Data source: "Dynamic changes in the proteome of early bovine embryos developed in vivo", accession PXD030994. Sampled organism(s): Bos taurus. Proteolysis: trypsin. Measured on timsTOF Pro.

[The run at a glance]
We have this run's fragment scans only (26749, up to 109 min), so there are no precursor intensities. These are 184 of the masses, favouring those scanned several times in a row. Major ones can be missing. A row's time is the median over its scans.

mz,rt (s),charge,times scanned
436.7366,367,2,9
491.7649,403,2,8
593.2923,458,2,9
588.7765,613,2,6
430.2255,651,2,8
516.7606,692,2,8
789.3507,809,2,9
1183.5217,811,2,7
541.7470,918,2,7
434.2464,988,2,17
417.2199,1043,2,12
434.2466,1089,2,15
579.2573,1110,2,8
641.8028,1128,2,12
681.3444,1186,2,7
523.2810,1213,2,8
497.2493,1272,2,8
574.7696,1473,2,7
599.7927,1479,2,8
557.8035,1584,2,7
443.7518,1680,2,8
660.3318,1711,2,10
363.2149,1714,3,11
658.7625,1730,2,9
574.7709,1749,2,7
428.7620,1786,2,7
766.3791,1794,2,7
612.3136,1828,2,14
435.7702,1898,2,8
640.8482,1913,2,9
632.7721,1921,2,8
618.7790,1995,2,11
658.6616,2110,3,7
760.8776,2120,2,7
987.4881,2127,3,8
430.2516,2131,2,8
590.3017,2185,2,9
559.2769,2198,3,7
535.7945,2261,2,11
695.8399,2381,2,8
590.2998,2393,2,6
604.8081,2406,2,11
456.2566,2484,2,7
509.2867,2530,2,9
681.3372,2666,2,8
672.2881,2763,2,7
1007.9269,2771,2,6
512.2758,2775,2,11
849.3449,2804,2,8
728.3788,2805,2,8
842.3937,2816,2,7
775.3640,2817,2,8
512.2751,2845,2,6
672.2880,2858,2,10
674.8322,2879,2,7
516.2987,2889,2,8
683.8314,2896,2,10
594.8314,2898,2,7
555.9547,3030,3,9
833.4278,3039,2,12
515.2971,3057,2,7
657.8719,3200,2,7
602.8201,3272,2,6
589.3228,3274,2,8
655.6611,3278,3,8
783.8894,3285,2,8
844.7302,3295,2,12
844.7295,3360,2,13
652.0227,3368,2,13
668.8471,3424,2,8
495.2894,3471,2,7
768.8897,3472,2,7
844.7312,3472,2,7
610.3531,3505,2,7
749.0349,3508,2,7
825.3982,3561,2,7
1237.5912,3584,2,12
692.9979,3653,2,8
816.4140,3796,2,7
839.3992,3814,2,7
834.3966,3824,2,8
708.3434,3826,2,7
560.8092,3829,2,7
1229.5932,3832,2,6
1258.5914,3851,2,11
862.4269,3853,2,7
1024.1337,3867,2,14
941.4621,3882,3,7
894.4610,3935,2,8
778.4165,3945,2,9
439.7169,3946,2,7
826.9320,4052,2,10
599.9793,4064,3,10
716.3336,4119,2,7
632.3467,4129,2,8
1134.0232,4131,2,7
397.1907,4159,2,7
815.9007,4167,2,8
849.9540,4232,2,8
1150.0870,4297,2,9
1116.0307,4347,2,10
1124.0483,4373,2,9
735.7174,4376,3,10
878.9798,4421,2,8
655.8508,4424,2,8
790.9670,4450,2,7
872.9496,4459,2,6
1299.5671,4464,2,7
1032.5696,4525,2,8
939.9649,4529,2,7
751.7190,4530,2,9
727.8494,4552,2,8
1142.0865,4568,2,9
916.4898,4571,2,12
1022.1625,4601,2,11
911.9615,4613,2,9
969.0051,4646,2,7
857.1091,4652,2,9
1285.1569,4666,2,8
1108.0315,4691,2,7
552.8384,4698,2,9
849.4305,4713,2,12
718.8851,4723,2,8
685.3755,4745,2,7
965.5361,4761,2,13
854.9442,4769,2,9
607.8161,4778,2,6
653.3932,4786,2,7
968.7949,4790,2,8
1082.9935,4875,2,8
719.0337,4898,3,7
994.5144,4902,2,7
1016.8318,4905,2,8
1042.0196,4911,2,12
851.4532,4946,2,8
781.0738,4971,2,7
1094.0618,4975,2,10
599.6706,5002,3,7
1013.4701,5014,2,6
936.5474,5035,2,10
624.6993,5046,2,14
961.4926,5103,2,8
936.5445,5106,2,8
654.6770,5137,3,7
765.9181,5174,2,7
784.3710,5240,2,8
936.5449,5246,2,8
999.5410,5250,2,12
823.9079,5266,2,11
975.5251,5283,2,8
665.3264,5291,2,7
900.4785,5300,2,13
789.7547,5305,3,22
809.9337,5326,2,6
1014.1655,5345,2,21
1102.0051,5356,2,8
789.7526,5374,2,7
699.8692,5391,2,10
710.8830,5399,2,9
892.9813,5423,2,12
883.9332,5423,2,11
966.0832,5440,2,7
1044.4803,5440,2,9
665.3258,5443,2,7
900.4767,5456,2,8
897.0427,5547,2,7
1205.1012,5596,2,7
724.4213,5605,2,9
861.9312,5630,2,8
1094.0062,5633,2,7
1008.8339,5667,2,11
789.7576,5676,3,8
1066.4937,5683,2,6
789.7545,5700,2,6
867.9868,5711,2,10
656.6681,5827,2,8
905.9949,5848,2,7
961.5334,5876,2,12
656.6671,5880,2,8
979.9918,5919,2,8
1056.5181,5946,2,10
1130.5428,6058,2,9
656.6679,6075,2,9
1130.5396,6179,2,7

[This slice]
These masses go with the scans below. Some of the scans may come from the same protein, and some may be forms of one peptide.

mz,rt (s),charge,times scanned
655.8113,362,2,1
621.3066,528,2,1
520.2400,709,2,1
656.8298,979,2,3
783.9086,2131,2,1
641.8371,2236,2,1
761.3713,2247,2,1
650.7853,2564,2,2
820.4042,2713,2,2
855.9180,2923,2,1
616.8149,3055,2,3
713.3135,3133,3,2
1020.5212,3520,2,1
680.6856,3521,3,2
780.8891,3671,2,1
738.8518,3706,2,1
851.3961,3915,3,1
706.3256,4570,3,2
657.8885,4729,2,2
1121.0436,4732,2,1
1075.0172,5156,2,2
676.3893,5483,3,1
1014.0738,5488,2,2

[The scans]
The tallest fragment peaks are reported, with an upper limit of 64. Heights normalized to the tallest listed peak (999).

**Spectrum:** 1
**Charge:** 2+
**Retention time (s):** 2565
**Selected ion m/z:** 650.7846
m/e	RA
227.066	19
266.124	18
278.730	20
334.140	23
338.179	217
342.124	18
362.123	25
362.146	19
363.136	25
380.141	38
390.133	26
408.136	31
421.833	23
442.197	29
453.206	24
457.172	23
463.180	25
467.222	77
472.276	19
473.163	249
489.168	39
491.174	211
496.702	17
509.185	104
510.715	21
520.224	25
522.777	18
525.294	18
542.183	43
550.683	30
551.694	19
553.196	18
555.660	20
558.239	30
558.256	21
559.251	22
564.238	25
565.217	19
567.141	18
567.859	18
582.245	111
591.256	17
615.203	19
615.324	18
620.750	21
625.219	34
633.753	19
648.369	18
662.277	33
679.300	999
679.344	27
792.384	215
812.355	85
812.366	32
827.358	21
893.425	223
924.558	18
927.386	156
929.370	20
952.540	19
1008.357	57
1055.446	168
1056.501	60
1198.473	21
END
Matched peaks:
  227.066 b2-H2O
  338.179 y2
  380.141 a3
  390.133 b3-H2O
  408.136 b3
  467.222 y3
  491.174 b4-H2O
  509.185 b4
  564.238 y4-H2O
  565.217 y4-NH3
  582.245 y4
  662.277 y5-NH3
  679.300 y5
  792.384 y6
  893.425 y7
  1056.501 y8
Proposed peptides:
  EDYTIPDEYR, probability 99%
From: Matrin 3 (MATR3, A0AAA9TE63)
Probably mixed in: NMQDMVEDYR (2+), giving y3 453.206, y6 812.355, y7 927.386, y8 1055.446

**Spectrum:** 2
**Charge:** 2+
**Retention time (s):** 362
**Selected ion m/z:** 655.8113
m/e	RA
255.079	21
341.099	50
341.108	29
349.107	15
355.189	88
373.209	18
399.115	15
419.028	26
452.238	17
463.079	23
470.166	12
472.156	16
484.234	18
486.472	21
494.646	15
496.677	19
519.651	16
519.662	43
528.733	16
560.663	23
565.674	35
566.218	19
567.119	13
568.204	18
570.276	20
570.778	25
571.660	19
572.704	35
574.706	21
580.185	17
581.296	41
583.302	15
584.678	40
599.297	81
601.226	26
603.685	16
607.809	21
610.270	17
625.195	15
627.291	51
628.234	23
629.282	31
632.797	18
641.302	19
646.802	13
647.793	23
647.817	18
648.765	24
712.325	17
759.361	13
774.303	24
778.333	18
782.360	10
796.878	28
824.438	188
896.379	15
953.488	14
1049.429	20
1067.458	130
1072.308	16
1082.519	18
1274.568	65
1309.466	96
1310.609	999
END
Matched peaks:
  341.108 b4-NH3
  355.189 y3-H2O
  373.209 y3
  484.234 y4-H2O
  566.218 b6-H2O
  570.276 y10²⁺
  570.778 y10²⁺+i
  581.296 y5-H2O
  599.297 y5
  627.291 y11²⁺
  646.802 precursor-H2O²⁺
  712.325 b7
  824.438 y7
  953.488 y8
  1049.429 b10-H2O
  1067.458 b10
  1082.519 y9
  1310.609 precursor
Proposed peptides:
  GNGEEPKPEEPK, probability 99%
From: A-kinase anchoring protein 12 (AKAP12, A0A3Q1MSB2)

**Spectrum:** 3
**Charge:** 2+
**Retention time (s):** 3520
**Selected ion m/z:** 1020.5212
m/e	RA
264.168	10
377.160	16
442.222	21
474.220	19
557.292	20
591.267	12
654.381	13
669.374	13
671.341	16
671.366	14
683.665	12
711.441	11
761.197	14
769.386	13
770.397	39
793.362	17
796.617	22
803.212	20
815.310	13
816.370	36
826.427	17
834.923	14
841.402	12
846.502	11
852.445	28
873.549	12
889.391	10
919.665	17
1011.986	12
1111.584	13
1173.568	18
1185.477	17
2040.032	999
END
Matched peaks:
  377.160 y3
  474.220 y4
  557.292 b5
  671.341 b6
  770.397 b7
  816.370 y8
  852.445 b8-NH3
  1111.584 b10
  2040.032 precursor
Proposed peptides:
  AKEEVNVVEILPSASPDDK, probability 90%
From: Nucleoplasmin-2 (NPM2, D2DSG3)

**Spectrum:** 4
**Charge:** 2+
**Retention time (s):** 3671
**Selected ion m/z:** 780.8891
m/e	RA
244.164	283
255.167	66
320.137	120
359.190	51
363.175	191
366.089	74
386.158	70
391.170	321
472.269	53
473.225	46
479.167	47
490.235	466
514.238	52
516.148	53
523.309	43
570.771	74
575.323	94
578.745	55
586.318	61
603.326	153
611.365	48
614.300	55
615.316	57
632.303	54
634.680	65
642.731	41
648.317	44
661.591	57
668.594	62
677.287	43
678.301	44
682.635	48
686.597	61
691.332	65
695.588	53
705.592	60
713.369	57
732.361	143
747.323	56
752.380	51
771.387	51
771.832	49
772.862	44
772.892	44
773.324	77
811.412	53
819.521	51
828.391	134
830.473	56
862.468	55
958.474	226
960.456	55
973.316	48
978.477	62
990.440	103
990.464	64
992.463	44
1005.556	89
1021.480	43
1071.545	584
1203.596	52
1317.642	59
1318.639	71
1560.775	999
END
Matched peaks:
  244.164 y2
  320.137 b3
  359.190 y3
  363.175 a4
  391.170 b4
  472.269 y4
  490.235 b5
  575.323 a6
  603.326 b6
  732.361 b7
  811.412 y7-H2O
  958.474 y8
  990.464 b9
  1071.545 y9
  1317.642 b12
  1318.639 b12+i
  1560.775 precursor
Proposed peptides:
  (pyro)-QHAAVLEEEVLDPK, probability 99%
From: 3'-phosphoadenosine 5'-phosphosulfate synthase 2 (PAPSS2, A0AAA9SQ55)

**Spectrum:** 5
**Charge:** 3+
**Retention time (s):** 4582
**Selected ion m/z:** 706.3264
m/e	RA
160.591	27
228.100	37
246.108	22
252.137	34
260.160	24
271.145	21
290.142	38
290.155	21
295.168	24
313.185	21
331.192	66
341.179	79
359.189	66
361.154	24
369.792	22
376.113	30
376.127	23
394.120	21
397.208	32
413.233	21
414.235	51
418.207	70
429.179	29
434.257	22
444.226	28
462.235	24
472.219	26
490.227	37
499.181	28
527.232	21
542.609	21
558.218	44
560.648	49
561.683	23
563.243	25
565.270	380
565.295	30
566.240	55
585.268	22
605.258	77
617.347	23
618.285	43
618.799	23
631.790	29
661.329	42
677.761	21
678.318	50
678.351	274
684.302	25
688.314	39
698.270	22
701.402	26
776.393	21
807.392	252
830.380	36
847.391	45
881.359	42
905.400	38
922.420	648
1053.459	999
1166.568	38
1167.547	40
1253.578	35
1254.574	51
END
Matched peaks: no ion series assigned
Proposed peptides: unidentified
Several fragments fit a peptide of similar m/z: ASSIMDELFQDR (2+), giving b3 246.108, y3 418.207, y4 565.270, b6 605.258, b8 847.391, y10 1253.578

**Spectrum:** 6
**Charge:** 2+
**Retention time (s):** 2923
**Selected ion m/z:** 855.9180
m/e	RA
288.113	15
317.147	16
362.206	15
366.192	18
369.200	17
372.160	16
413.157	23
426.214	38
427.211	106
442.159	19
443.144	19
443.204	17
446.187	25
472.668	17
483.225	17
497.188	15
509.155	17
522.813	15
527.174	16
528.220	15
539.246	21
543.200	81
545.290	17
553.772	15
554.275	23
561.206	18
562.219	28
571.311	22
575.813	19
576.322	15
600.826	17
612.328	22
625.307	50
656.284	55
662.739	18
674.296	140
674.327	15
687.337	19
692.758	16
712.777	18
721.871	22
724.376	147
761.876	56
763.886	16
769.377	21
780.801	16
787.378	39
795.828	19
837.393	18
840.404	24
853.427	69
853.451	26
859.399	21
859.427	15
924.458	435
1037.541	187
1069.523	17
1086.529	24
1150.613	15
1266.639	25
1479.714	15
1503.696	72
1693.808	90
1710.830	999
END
Matched peaks:
  317.147 b3
  369.200 y3
  426.214 y4
  427.211 y8²⁺
  446.187 b4
  543.200 b5-H2O
  554.275 y5
  561.206 b5
  575.813 y11²⁺
  625.307 y6
  656.284 b6-H2O
  674.296 b6
  724.376 y7
  761.876 y14²⁺
  769.377 b7-H2O
  787.378 b7
  840.404 b8-H2O
  853.427 y8
  924.458 y9
  1037.541 y10
  1069.523 b10-NH3
  1086.529 b10
  1150.613 y11
  1479.714 b14
  1710.830 precursor
Proposed peptides:
  TSQEDLLAEVAQGHGR, probability 99%
From: Zinc finger CCCH domain-containing protein 14 (ZC3H14, Q3ZC82)

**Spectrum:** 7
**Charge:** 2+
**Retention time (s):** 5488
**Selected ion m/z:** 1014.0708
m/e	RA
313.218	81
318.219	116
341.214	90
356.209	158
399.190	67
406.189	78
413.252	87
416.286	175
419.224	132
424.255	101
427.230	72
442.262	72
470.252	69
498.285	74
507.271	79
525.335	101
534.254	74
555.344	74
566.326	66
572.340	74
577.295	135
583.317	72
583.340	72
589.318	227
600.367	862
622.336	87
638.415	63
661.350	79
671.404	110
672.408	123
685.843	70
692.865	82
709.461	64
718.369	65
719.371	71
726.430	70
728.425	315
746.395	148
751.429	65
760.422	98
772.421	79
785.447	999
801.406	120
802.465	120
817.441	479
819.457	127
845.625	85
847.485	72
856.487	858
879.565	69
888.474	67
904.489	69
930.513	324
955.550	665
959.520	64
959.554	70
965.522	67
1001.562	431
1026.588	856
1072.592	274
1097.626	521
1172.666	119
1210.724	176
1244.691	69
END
Matched peaks:
  313.218 a3
  341.214 b3
  416.286 y4
  419.224 YALA internal
  534.254 QIEY internal
  555.344 a5
  583.340 b5
  600.367 y6
  671.404 y7
  728.425 y8
  746.395 b6
  785.447 y9
  817.441 b7
  856.487 y10
  930.513 b8
  955.550 y11
  1001.562 b9
  1026.588 y12
  1072.592 b10
  1097.626 y13
Proposed peptides:
  LVQIEYALAAVAGGAPSVGIK, probability 99%
From: Proteasome subunit alpha type-2 (PSMA2, Q3T0Y5)

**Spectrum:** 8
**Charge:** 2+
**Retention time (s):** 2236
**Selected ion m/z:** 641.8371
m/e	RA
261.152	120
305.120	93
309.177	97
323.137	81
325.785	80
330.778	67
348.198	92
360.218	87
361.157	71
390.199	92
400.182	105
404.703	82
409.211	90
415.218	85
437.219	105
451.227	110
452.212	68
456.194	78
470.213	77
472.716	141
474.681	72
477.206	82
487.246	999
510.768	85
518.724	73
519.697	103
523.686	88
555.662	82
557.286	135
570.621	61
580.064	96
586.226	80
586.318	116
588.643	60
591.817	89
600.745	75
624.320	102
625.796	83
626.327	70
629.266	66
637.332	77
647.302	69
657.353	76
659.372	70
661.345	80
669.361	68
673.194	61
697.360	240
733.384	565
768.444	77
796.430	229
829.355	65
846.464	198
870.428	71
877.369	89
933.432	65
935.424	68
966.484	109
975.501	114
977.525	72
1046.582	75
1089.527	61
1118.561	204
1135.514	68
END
Matched peaks:
  261.152 y2
  390.199 y3
  415.218 y7-NH3²⁺
  437.219 b4
  470.213 y4-NH3
  487.246 y4
  586.318 y5
  669.361 a6
  697.360 b6
  733.384 y6
  796.430 b7
  846.464 y7
  975.501 y8
  1118.561 b10-H2O
Proposed peptides:
  GIHELFVPENK, probability 99%
From: 3'-phosphoadenosine 5'-phosphosulfate synthase 2 (PAPSS2, A0AAA9SQ55)

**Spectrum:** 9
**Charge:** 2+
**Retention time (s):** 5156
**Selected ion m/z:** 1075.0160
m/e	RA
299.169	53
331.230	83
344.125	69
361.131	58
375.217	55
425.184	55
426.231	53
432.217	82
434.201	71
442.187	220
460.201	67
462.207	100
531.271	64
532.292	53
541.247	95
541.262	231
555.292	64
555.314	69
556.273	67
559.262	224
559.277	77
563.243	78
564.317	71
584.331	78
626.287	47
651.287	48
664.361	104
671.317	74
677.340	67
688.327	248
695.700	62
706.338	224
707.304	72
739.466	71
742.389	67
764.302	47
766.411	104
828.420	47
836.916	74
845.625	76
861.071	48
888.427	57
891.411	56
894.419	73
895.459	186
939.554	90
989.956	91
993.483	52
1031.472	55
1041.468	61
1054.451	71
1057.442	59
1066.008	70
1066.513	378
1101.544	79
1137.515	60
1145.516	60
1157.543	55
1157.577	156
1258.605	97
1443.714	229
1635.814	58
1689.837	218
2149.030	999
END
Matched peaks:
  331.230 y3
  361.131 b4
  434.201 FGQT internal
  442.187 b5-H2O
  460.201 b5
  531.271 a6
  541.262 b6-H2O
  559.277 b6
  664.361 y6
  688.327 b7-H2O
  706.338 b7
  836.916 y16-NH3²⁺
  891.411 b9
  895.459 y8-NH3
  1031.472 b11-H2O
  1066.008 precursor-H2O²⁺
  1066.513 precursor-NH3²⁺
  1157.577 y11
  1258.605 y12
  1443.714 y14
  1689.837 y16
  2149.030 precursor
Proposed peptides:
  DGSTVVFGQTGSTFTFADLAK, probability 90%
From: E3 SUMO-protein ligase RanBP2 (RANBP2, A0A3Q1LLS4)

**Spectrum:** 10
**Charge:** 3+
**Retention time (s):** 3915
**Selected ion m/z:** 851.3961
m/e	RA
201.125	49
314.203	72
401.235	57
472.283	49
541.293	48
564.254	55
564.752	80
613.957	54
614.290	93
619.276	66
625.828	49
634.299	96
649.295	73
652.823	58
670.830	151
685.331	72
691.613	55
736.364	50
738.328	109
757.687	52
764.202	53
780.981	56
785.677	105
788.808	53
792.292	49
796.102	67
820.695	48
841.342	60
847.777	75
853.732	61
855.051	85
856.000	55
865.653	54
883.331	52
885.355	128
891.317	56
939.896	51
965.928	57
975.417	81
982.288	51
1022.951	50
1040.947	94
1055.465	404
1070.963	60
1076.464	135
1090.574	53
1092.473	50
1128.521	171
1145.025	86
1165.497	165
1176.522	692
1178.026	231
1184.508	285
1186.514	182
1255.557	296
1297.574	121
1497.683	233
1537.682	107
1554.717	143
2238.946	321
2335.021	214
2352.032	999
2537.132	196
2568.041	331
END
Matched peaks:
  201.125 b2
  314.203 b3
  401.235 b4
  472.283 b5
  564.254 b11²⁺
  619.276 b12-H2O²⁺
  649.295 y11²⁺
  738.328 y6
  885.355 y7
  939.896 y16-NH3²⁺
  975.417 y17-NH3²⁺
  1022.951 b19²⁺
  1040.947 y18²⁺
  1055.465 y9
  1076.464 y19²⁺
  1176.522 y21²⁺
  1184.508 y10
  1255.557 b12
  1297.574 y11
  1497.683 b14
  1537.682 b15-NH3
  1554.717 b15
  2238.946 y20
  2335.021 y21-NH3
  2352.032 y21
Proposed peptides:
  TVLSANADHM(ox)AQIEGLM(ox)DDVDFK, probability 90%
From: Hypoxia up-regulated protein 1 (HYOU1, A0A3Q1MJM1)

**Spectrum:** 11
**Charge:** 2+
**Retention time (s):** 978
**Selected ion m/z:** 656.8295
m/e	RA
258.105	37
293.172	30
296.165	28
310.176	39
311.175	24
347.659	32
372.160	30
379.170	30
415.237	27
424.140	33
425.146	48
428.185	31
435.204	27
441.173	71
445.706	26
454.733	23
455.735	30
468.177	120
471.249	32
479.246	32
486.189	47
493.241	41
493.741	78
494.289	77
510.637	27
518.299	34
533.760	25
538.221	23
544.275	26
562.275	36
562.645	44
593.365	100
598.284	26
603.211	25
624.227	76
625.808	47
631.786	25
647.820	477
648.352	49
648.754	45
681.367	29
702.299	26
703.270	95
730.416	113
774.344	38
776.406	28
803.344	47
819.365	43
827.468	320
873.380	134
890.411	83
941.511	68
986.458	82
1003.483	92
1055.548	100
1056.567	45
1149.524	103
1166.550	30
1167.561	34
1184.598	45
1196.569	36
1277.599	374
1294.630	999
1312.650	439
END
Matched peaks:
  258.105 b2
  310.176 y2
  445.706 b8²⁺
  468.177 b4-H2O
  486.189 b4
  493.241 b9-H2O²⁺
  493.741 b9-NH3²⁺
  494.289 y4
  518.299 PHVAL internal
  593.365 y5
  647.820 precursor-H2O²⁺
  681.367 PHVALY internal
  702.299 b6-H2O
  703.270 b6-NH3
  730.416 y6
  819.365 b7
  827.468 y7
  873.380 b8-NH3
  890.411 b8
  941.511 y8
  986.458 b9-NH3
  1003.483 b9
  1055.548 y9
  1149.524 b10-NH3
  1166.550 b10
  1167.561 y10-NH3
  1184.598 y10
  1312.650 precursor
Proposed peptides:
  QENNPHVALYK, probability 99%
From: Hypoxia up-regulated protein 1 (HYOU1, A0A3Q1MJM1)

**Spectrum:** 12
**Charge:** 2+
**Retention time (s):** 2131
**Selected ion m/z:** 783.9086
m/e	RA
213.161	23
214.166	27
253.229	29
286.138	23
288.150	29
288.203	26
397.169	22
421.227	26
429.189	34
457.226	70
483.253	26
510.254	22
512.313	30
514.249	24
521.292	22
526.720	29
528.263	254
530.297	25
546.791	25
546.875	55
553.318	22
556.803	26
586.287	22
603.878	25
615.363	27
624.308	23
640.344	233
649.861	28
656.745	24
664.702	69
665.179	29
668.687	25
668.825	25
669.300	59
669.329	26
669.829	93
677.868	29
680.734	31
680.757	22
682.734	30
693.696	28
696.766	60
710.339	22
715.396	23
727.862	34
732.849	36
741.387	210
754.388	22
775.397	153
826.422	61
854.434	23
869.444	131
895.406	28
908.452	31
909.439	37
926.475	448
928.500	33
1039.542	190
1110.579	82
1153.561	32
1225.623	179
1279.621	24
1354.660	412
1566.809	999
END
Matched peaks:
  213.161 b2
  288.203 y2
  457.226 b4
  510.254 b5-H2O
  528.263 b5
  546.791 y10-H2O²⁺
  553.318 y4
  640.344 y5
  668.825 y12-H2O²⁺
  669.329 y12-NH3²⁺
  741.387 y6
  775.397 precursor-NH3²⁺
  826.422 b8
  869.444 y7
  908.452 y8-H2O
  909.439 y8-NH3
  926.475 y8
  1039.542 y9
  1110.579 y10
  1225.623 y11
  1279.621 b12
  1354.660 y12
  1566.809 precursor
Proposed peptides:
  LVEDALGQTSHQLR, probability 99%
From: Rho guanine nucleotide exchange factor 37 (ARHGEF37, F1MJ96)

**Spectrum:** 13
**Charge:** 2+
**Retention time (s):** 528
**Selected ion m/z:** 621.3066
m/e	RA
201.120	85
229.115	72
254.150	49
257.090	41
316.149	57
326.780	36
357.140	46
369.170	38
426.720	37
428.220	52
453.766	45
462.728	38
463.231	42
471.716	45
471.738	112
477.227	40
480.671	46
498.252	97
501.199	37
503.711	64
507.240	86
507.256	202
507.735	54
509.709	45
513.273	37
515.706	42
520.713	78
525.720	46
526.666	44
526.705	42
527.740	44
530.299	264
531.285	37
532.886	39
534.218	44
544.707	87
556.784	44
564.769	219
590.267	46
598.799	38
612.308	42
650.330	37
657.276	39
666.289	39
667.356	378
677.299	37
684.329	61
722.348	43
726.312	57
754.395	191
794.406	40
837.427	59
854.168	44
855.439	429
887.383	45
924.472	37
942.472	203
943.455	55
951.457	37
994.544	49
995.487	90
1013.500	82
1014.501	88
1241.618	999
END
Matched peaks:
  201.120 a2
  229.115 b2
  369.170 b4-H2O
  428.220 y7²⁺
  462.728 y8-H2O²⁺
  463.231 y8-NH3²⁺
  471.738 y8²⁺
  498.252 y9-H2O²⁺
  507.256 y9²⁺
  513.273 y4-NH3
  530.299 y4
  564.769 y10²⁺
  612.308 precursor-H2O²⁺
  650.330 y5-NH3
  667.356 y5
  754.395 y6
  837.427 y7-H2O
  855.439 y7
  924.472 y8-H2O
  942.472 y8
  995.487 y9-H2O
  1013.500 y9
  1014.501 y9+i
  1241.618 precursor
Proposed peptides:
  LDASTSHQNLR, probability 90%
From: Fibronectin type III and SPRY domain-containing protein 1 (FSD1, Q05B84)

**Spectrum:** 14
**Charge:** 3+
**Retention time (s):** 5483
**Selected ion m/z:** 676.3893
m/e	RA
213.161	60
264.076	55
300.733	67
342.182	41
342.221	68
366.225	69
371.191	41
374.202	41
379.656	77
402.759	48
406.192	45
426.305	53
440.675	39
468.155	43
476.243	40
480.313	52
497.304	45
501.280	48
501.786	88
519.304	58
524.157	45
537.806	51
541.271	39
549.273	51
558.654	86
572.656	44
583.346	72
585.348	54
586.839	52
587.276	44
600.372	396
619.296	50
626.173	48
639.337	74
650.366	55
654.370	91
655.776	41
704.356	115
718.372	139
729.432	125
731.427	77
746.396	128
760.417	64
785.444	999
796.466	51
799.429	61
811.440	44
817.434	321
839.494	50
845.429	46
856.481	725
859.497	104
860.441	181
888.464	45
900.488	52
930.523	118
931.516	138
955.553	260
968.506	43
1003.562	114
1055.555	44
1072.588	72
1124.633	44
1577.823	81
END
The same neutral mass as scan 7, in a different charge state and at about the same time. Recurring here: scan 7's b6, b7, b8, b10, y6, y9, y10 and y11.
Matched peaks:
  213.161 b2
  371.191 QIE internal
  406.192 IEY internal
  583.346 b5
  600.372 y6
  654.370 y7-NH3
  746.396 b6
  785.444 y9
  799.429 b7-H2O
  817.434 b7
  856.481 y10
  930.523 b8
  955.553 y11
  1055.555 b10-NH3
  1072.588 b10
Proposed peptides:
  LVQIEYALAAVAGGAPSVGIK, probability 90%
From: Proteasome subunit alpha type-2 (PSMA2, Q3T0Y5)

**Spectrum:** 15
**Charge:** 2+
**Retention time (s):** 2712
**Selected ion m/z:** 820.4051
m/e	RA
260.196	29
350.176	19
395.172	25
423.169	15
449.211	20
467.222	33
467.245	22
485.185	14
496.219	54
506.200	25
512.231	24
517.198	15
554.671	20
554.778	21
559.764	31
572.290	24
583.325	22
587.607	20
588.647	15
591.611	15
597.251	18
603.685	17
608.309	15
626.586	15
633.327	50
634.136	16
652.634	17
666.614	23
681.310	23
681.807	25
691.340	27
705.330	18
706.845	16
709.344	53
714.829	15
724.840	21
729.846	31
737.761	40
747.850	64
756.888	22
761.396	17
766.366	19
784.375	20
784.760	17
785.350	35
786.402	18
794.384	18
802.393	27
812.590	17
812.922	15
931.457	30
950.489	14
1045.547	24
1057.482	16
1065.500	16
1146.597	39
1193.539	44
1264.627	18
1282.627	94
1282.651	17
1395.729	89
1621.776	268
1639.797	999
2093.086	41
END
Matched peaks:
  260.196 y2
  583.325 y5
  633.327 y11-NH3²⁺
  681.807 b12-H2O²⁺
  691.340 b6-H2O
  709.344 b6
  766.366 y7-H2O
  784.375 y7
  931.457 y8
  1057.482 b9
  1264.627 y11-H2O
  1282.651 y11
  1395.729 y12
  1639.797 precursor
Proposed peptides:
  EDLHTLFSNHGEIK, probability 90%
From: Lupus La protein homolog (SSB, P10881)

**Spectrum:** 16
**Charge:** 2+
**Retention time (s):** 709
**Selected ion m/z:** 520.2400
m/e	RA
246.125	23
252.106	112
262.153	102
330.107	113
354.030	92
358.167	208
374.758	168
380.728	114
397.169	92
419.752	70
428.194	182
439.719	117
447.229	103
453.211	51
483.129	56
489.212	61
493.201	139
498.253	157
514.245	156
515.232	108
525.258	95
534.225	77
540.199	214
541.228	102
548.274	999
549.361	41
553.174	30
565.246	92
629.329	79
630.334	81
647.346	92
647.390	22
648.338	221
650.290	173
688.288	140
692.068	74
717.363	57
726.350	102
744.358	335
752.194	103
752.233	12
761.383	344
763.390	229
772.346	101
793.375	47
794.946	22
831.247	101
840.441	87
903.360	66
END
Matched peaks:
  262.153 y2
  447.229 y4
  548.274 y5
  629.329 y6-H2O
  647.346 y6
  744.358 y7-NH3
  761.383 y7
Proposed peptides:
  DYNVTANSR, probability 99%
From: L-lactate dehydrogenase A chain (LDHA, P19858)

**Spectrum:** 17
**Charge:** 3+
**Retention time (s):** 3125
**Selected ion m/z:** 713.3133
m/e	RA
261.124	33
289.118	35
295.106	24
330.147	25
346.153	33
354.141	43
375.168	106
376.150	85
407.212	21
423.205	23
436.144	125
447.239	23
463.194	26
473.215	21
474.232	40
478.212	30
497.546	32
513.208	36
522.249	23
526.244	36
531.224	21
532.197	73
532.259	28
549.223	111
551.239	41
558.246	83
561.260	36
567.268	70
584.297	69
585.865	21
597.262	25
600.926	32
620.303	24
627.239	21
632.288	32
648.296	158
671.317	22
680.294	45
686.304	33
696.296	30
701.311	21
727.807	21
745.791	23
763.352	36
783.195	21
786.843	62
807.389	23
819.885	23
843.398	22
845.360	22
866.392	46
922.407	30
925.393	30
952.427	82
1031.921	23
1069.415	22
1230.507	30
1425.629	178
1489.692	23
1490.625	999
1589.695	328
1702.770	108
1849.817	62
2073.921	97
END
Matched peaks:
  261.124 M(ox)L internal
  375.168 NM(ox)L internal
  376.150 PYD internal
  436.144 b4
  474.232 NM(ox)LV internal
  526.244 y9-CH4SO²⁺
  531.224 b5-H2O
  532.197 b5-NH3
  532.259 y4
  549.223 b5
  558.246 y9²⁺
  584.297 b6-CH4SO
  620.303 a6
  648.296 b6
  786.843 y13-NH3²⁺
  925.393 y15²⁺
  952.427 y8
  1230.507 y10
  1490.625 y12
  1589.695 y13
  1702.770 y14
  1849.817 y15
Proposed peptides:
  SSNM(ox)LVPYDYSSVM(ox)HYGR, probability 90%
From: Metalloendopeptidase (ASTL, A0AAA9SZV8)

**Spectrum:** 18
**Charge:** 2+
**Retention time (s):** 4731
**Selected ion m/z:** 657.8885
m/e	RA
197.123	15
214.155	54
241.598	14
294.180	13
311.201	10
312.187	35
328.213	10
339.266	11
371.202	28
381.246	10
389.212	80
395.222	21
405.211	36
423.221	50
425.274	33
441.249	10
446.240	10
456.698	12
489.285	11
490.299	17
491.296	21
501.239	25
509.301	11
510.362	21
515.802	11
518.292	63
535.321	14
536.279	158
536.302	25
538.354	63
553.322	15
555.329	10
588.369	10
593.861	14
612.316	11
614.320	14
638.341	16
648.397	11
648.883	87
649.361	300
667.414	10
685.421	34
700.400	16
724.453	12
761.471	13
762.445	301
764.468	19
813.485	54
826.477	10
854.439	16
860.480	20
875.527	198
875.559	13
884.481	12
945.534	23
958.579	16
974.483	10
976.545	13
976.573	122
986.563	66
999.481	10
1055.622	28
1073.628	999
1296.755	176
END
Matched peaks:
  214.155 a2
  294.180 LPT-H2O internal
  311.201 a3
  312.187 LPT internal
  371.202 y4-H2O
  389.212 y4
  423.221 b4-NH3
  425.274 LPTL internal
  535.321 b5-H2O
  536.279 y5
  536.302 b5-NH3
  538.354 PTLIL internal
  593.861 y11²⁺
  648.397 b6-H2O
  648.883 precursor-H2O²⁺
  649.361 y6
  685.421 PTLILF internal
  762.445 y7
  875.527 y8
  976.573 y9
  1055.622 y10-H2O
  1073.628 y10
Proposed peptides:
  QLPTLILFQGGK, probability 99%
From: Thioredoxin-related transmembrane protein 2 (TMX2, Q2TBU2)

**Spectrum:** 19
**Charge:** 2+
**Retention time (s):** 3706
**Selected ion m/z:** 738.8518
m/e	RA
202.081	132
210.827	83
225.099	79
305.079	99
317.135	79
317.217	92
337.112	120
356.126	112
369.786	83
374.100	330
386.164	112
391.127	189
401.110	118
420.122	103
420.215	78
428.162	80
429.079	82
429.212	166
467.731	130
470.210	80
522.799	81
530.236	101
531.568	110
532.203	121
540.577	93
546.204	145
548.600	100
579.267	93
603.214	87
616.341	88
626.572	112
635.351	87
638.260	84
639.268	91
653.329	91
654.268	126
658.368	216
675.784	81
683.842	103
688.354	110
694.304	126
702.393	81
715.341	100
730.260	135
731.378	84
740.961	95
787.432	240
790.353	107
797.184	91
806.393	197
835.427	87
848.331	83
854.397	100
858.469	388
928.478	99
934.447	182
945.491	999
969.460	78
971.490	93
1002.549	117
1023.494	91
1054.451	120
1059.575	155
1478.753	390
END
Matched peaks:
  305.079 b2
  391.127 a3
  401.110 b3-H2O
  532.203 b4
  787.432 y6
  858.469 y7
  928.478 y8-NH3
  945.491 y8
Proposed peptides:
  (ac)-M(ox)DNLSAEEIQIR, probability 90%
From: Synaptosomal-associated protein (SNAP23, A0ABZ3NNG4)

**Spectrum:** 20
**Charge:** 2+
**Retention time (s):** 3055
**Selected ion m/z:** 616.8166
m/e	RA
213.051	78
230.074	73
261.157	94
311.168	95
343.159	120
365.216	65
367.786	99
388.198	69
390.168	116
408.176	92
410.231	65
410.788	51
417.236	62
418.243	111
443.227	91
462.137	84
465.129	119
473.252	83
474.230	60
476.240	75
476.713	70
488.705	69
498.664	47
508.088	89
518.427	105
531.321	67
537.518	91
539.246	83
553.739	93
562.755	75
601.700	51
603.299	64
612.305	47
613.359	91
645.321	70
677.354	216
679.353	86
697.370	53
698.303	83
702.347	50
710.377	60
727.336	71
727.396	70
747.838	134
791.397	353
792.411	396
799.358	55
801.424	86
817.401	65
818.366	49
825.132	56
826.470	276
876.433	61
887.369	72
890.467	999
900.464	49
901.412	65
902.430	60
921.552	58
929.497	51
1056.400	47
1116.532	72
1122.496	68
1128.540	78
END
Matched peaks:
  213.051 b2-NH3
  230.074 b2
  261.157 y2
  343.159 b3
  417.236 y4
  474.230 IVNM(ox) internal
  539.246 b5-NH3
  613.359 y6-CH4SO
  677.354 y6
  727.396 y7-CH4SO
  791.397 y7
  799.358 b7-NH3
  826.470 y8-CH4SO
  890.467 y8
Proposed peptides:
  NDIVNM(ox)LVGNK, probability 99%
From: Ras-related protein Rab-18 (RAB18, Q0IIG8)

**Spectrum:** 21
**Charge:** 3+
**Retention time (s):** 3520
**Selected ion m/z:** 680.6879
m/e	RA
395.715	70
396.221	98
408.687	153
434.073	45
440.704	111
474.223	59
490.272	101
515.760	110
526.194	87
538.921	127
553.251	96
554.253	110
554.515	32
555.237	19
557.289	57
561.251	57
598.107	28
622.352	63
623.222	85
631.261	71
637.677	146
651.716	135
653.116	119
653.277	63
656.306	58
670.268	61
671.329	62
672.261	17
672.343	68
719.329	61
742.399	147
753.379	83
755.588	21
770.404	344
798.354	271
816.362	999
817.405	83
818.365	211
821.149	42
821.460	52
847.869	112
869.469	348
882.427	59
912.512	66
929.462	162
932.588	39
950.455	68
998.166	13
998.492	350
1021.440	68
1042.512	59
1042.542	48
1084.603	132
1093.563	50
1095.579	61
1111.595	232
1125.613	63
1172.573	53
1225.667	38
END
Same neutral mass as scan 3, in a different charge state and at about the same time. The peaks in common include scan 3's b5, b6, b7, b10, y4 and y8.
Matched peaks:
  408.687 y8²⁺
  474.223 y4
  555.237 PSASPD internal
  557.289 b5
  561.251 y5
  671.329 b6
  719.329 y7
  742.399 y14²⁺
  753.379 b7-NH3
  770.404 b7
  798.354 y8-H2O
  816.362 y8
  869.469 b8
  929.462 y9
  1042.542 y10
  1111.595 b10
Proposed peptides:
  AKEEVNVVEILPSASPDDK, probability 99%
From: Nucleoplasmin-2 (NPM2, D2DSG3)

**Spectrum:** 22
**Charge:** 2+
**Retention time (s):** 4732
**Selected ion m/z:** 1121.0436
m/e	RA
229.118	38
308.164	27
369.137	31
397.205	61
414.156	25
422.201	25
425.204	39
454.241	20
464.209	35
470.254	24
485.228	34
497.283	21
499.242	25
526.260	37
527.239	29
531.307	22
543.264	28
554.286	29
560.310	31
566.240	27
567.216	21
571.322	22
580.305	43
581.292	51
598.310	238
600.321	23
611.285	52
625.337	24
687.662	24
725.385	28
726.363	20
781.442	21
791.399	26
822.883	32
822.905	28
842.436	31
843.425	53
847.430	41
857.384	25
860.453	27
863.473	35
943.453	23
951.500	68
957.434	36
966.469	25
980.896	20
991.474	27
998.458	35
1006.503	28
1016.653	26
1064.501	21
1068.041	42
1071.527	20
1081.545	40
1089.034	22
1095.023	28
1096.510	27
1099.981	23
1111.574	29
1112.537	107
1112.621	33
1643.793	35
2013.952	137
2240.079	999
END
Matched peaks: no ion series assigned
Proposed peptides: no reliable match

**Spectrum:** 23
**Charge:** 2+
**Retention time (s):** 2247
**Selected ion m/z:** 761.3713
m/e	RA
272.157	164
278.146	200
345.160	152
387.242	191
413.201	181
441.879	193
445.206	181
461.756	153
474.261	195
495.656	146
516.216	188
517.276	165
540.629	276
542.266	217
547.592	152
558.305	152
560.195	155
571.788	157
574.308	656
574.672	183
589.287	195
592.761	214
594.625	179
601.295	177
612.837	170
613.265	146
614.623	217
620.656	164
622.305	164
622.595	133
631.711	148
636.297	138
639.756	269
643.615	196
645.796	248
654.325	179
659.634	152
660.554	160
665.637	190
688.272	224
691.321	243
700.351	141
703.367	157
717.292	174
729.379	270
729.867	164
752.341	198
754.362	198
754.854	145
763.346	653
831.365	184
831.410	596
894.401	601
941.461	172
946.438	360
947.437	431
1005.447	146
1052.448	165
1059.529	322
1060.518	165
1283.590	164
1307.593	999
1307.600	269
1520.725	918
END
Matched peaks:
  445.206 b4-H2O
  574.308 y5
  645.796 y11-NH3²⁺
  691.321 b6
  831.410 y7
  946.438 y8
  947.437 y8+i
  1005.447 b9
  1059.529 y9
  1307.600 y11
Proposed peptides:
  TITM(ox)LDEQGEQLK, probability 90%
From: Synaptosomal-associated protein (SNAP23, A0ABZ3NNG4)

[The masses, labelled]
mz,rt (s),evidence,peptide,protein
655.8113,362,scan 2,GNGEEPKPEEPK,AKAP12
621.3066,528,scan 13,LDASTSHQNLR,FSD1
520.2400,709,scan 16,DYNVTANSR,LDHA
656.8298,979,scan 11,QENNPHVALYK,HYOU1
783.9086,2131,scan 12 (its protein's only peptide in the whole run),LVEDALGQTSHQLR,ARHGEF37 (rests on one peptide)
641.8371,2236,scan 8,GIHELFVPENK,PAPSS2
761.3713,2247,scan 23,TITM(ox)LDEQGEQLK,SNAP23
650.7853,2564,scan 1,EDYTIPDEYR,MATR3
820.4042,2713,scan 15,EDLHTLFSNHGEIK,SSB
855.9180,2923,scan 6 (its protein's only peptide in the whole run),TSQEDLLAEVAQGHGR,ZC3H14 (rests on one peptide)
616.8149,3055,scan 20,NDIVNM(ox)LVGNK,RAB18
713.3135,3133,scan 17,SSNM(ox)LVPYDYSSVM(ox)HYGR,ASTL
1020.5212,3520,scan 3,AKEEVNVVEILPSASPDDK,NPM2
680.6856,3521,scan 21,AKEEVNVVEILPSASPDDK,NPM2
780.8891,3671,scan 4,(pyro)-QHAAVLEEEVLDPK,PAPSS2
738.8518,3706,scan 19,(ac)-M(ox)DNLSAEEIQIR,SNAP23
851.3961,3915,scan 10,TVLSANADHM(ox)AQIEGLM(ox)DDVDFK,HYOU1
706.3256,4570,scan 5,unknown,-
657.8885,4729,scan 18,QLPTLILFQGGK,TMX2
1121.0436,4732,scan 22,unknown,-
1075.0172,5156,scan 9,DGSTVVFGQTGSTFTFADLAK,RANBP2
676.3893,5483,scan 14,LVQIEYALAAVAGGAPSVGIK,PSMA2
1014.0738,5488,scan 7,LVQIEYALAAVAGGAPSVGIK,PSMA2

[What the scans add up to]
- Scans 4 and 8: 2 peptides of 3'-phosphoadenosine 5'-phosphosulfate synthase 2 (PAPSS2, A0AAA9SQ55). These scans cover residues 224-234 and 467-480 of its 621 residues.
- Scans 10 and 11: 2 peptides of Hypoxia up-regulated protein 1 (HYOU1, A0A3Q1MJM1). These scans cover residues 154-164 and 365-387 of its 1049 residues.
- Scans 19 and 23: 2 peptides of Synaptosomal-associated protein (SNAP23, A0ABZ3NNG4). These scans cover residues 1-12 and 41-53 of its 222 residues.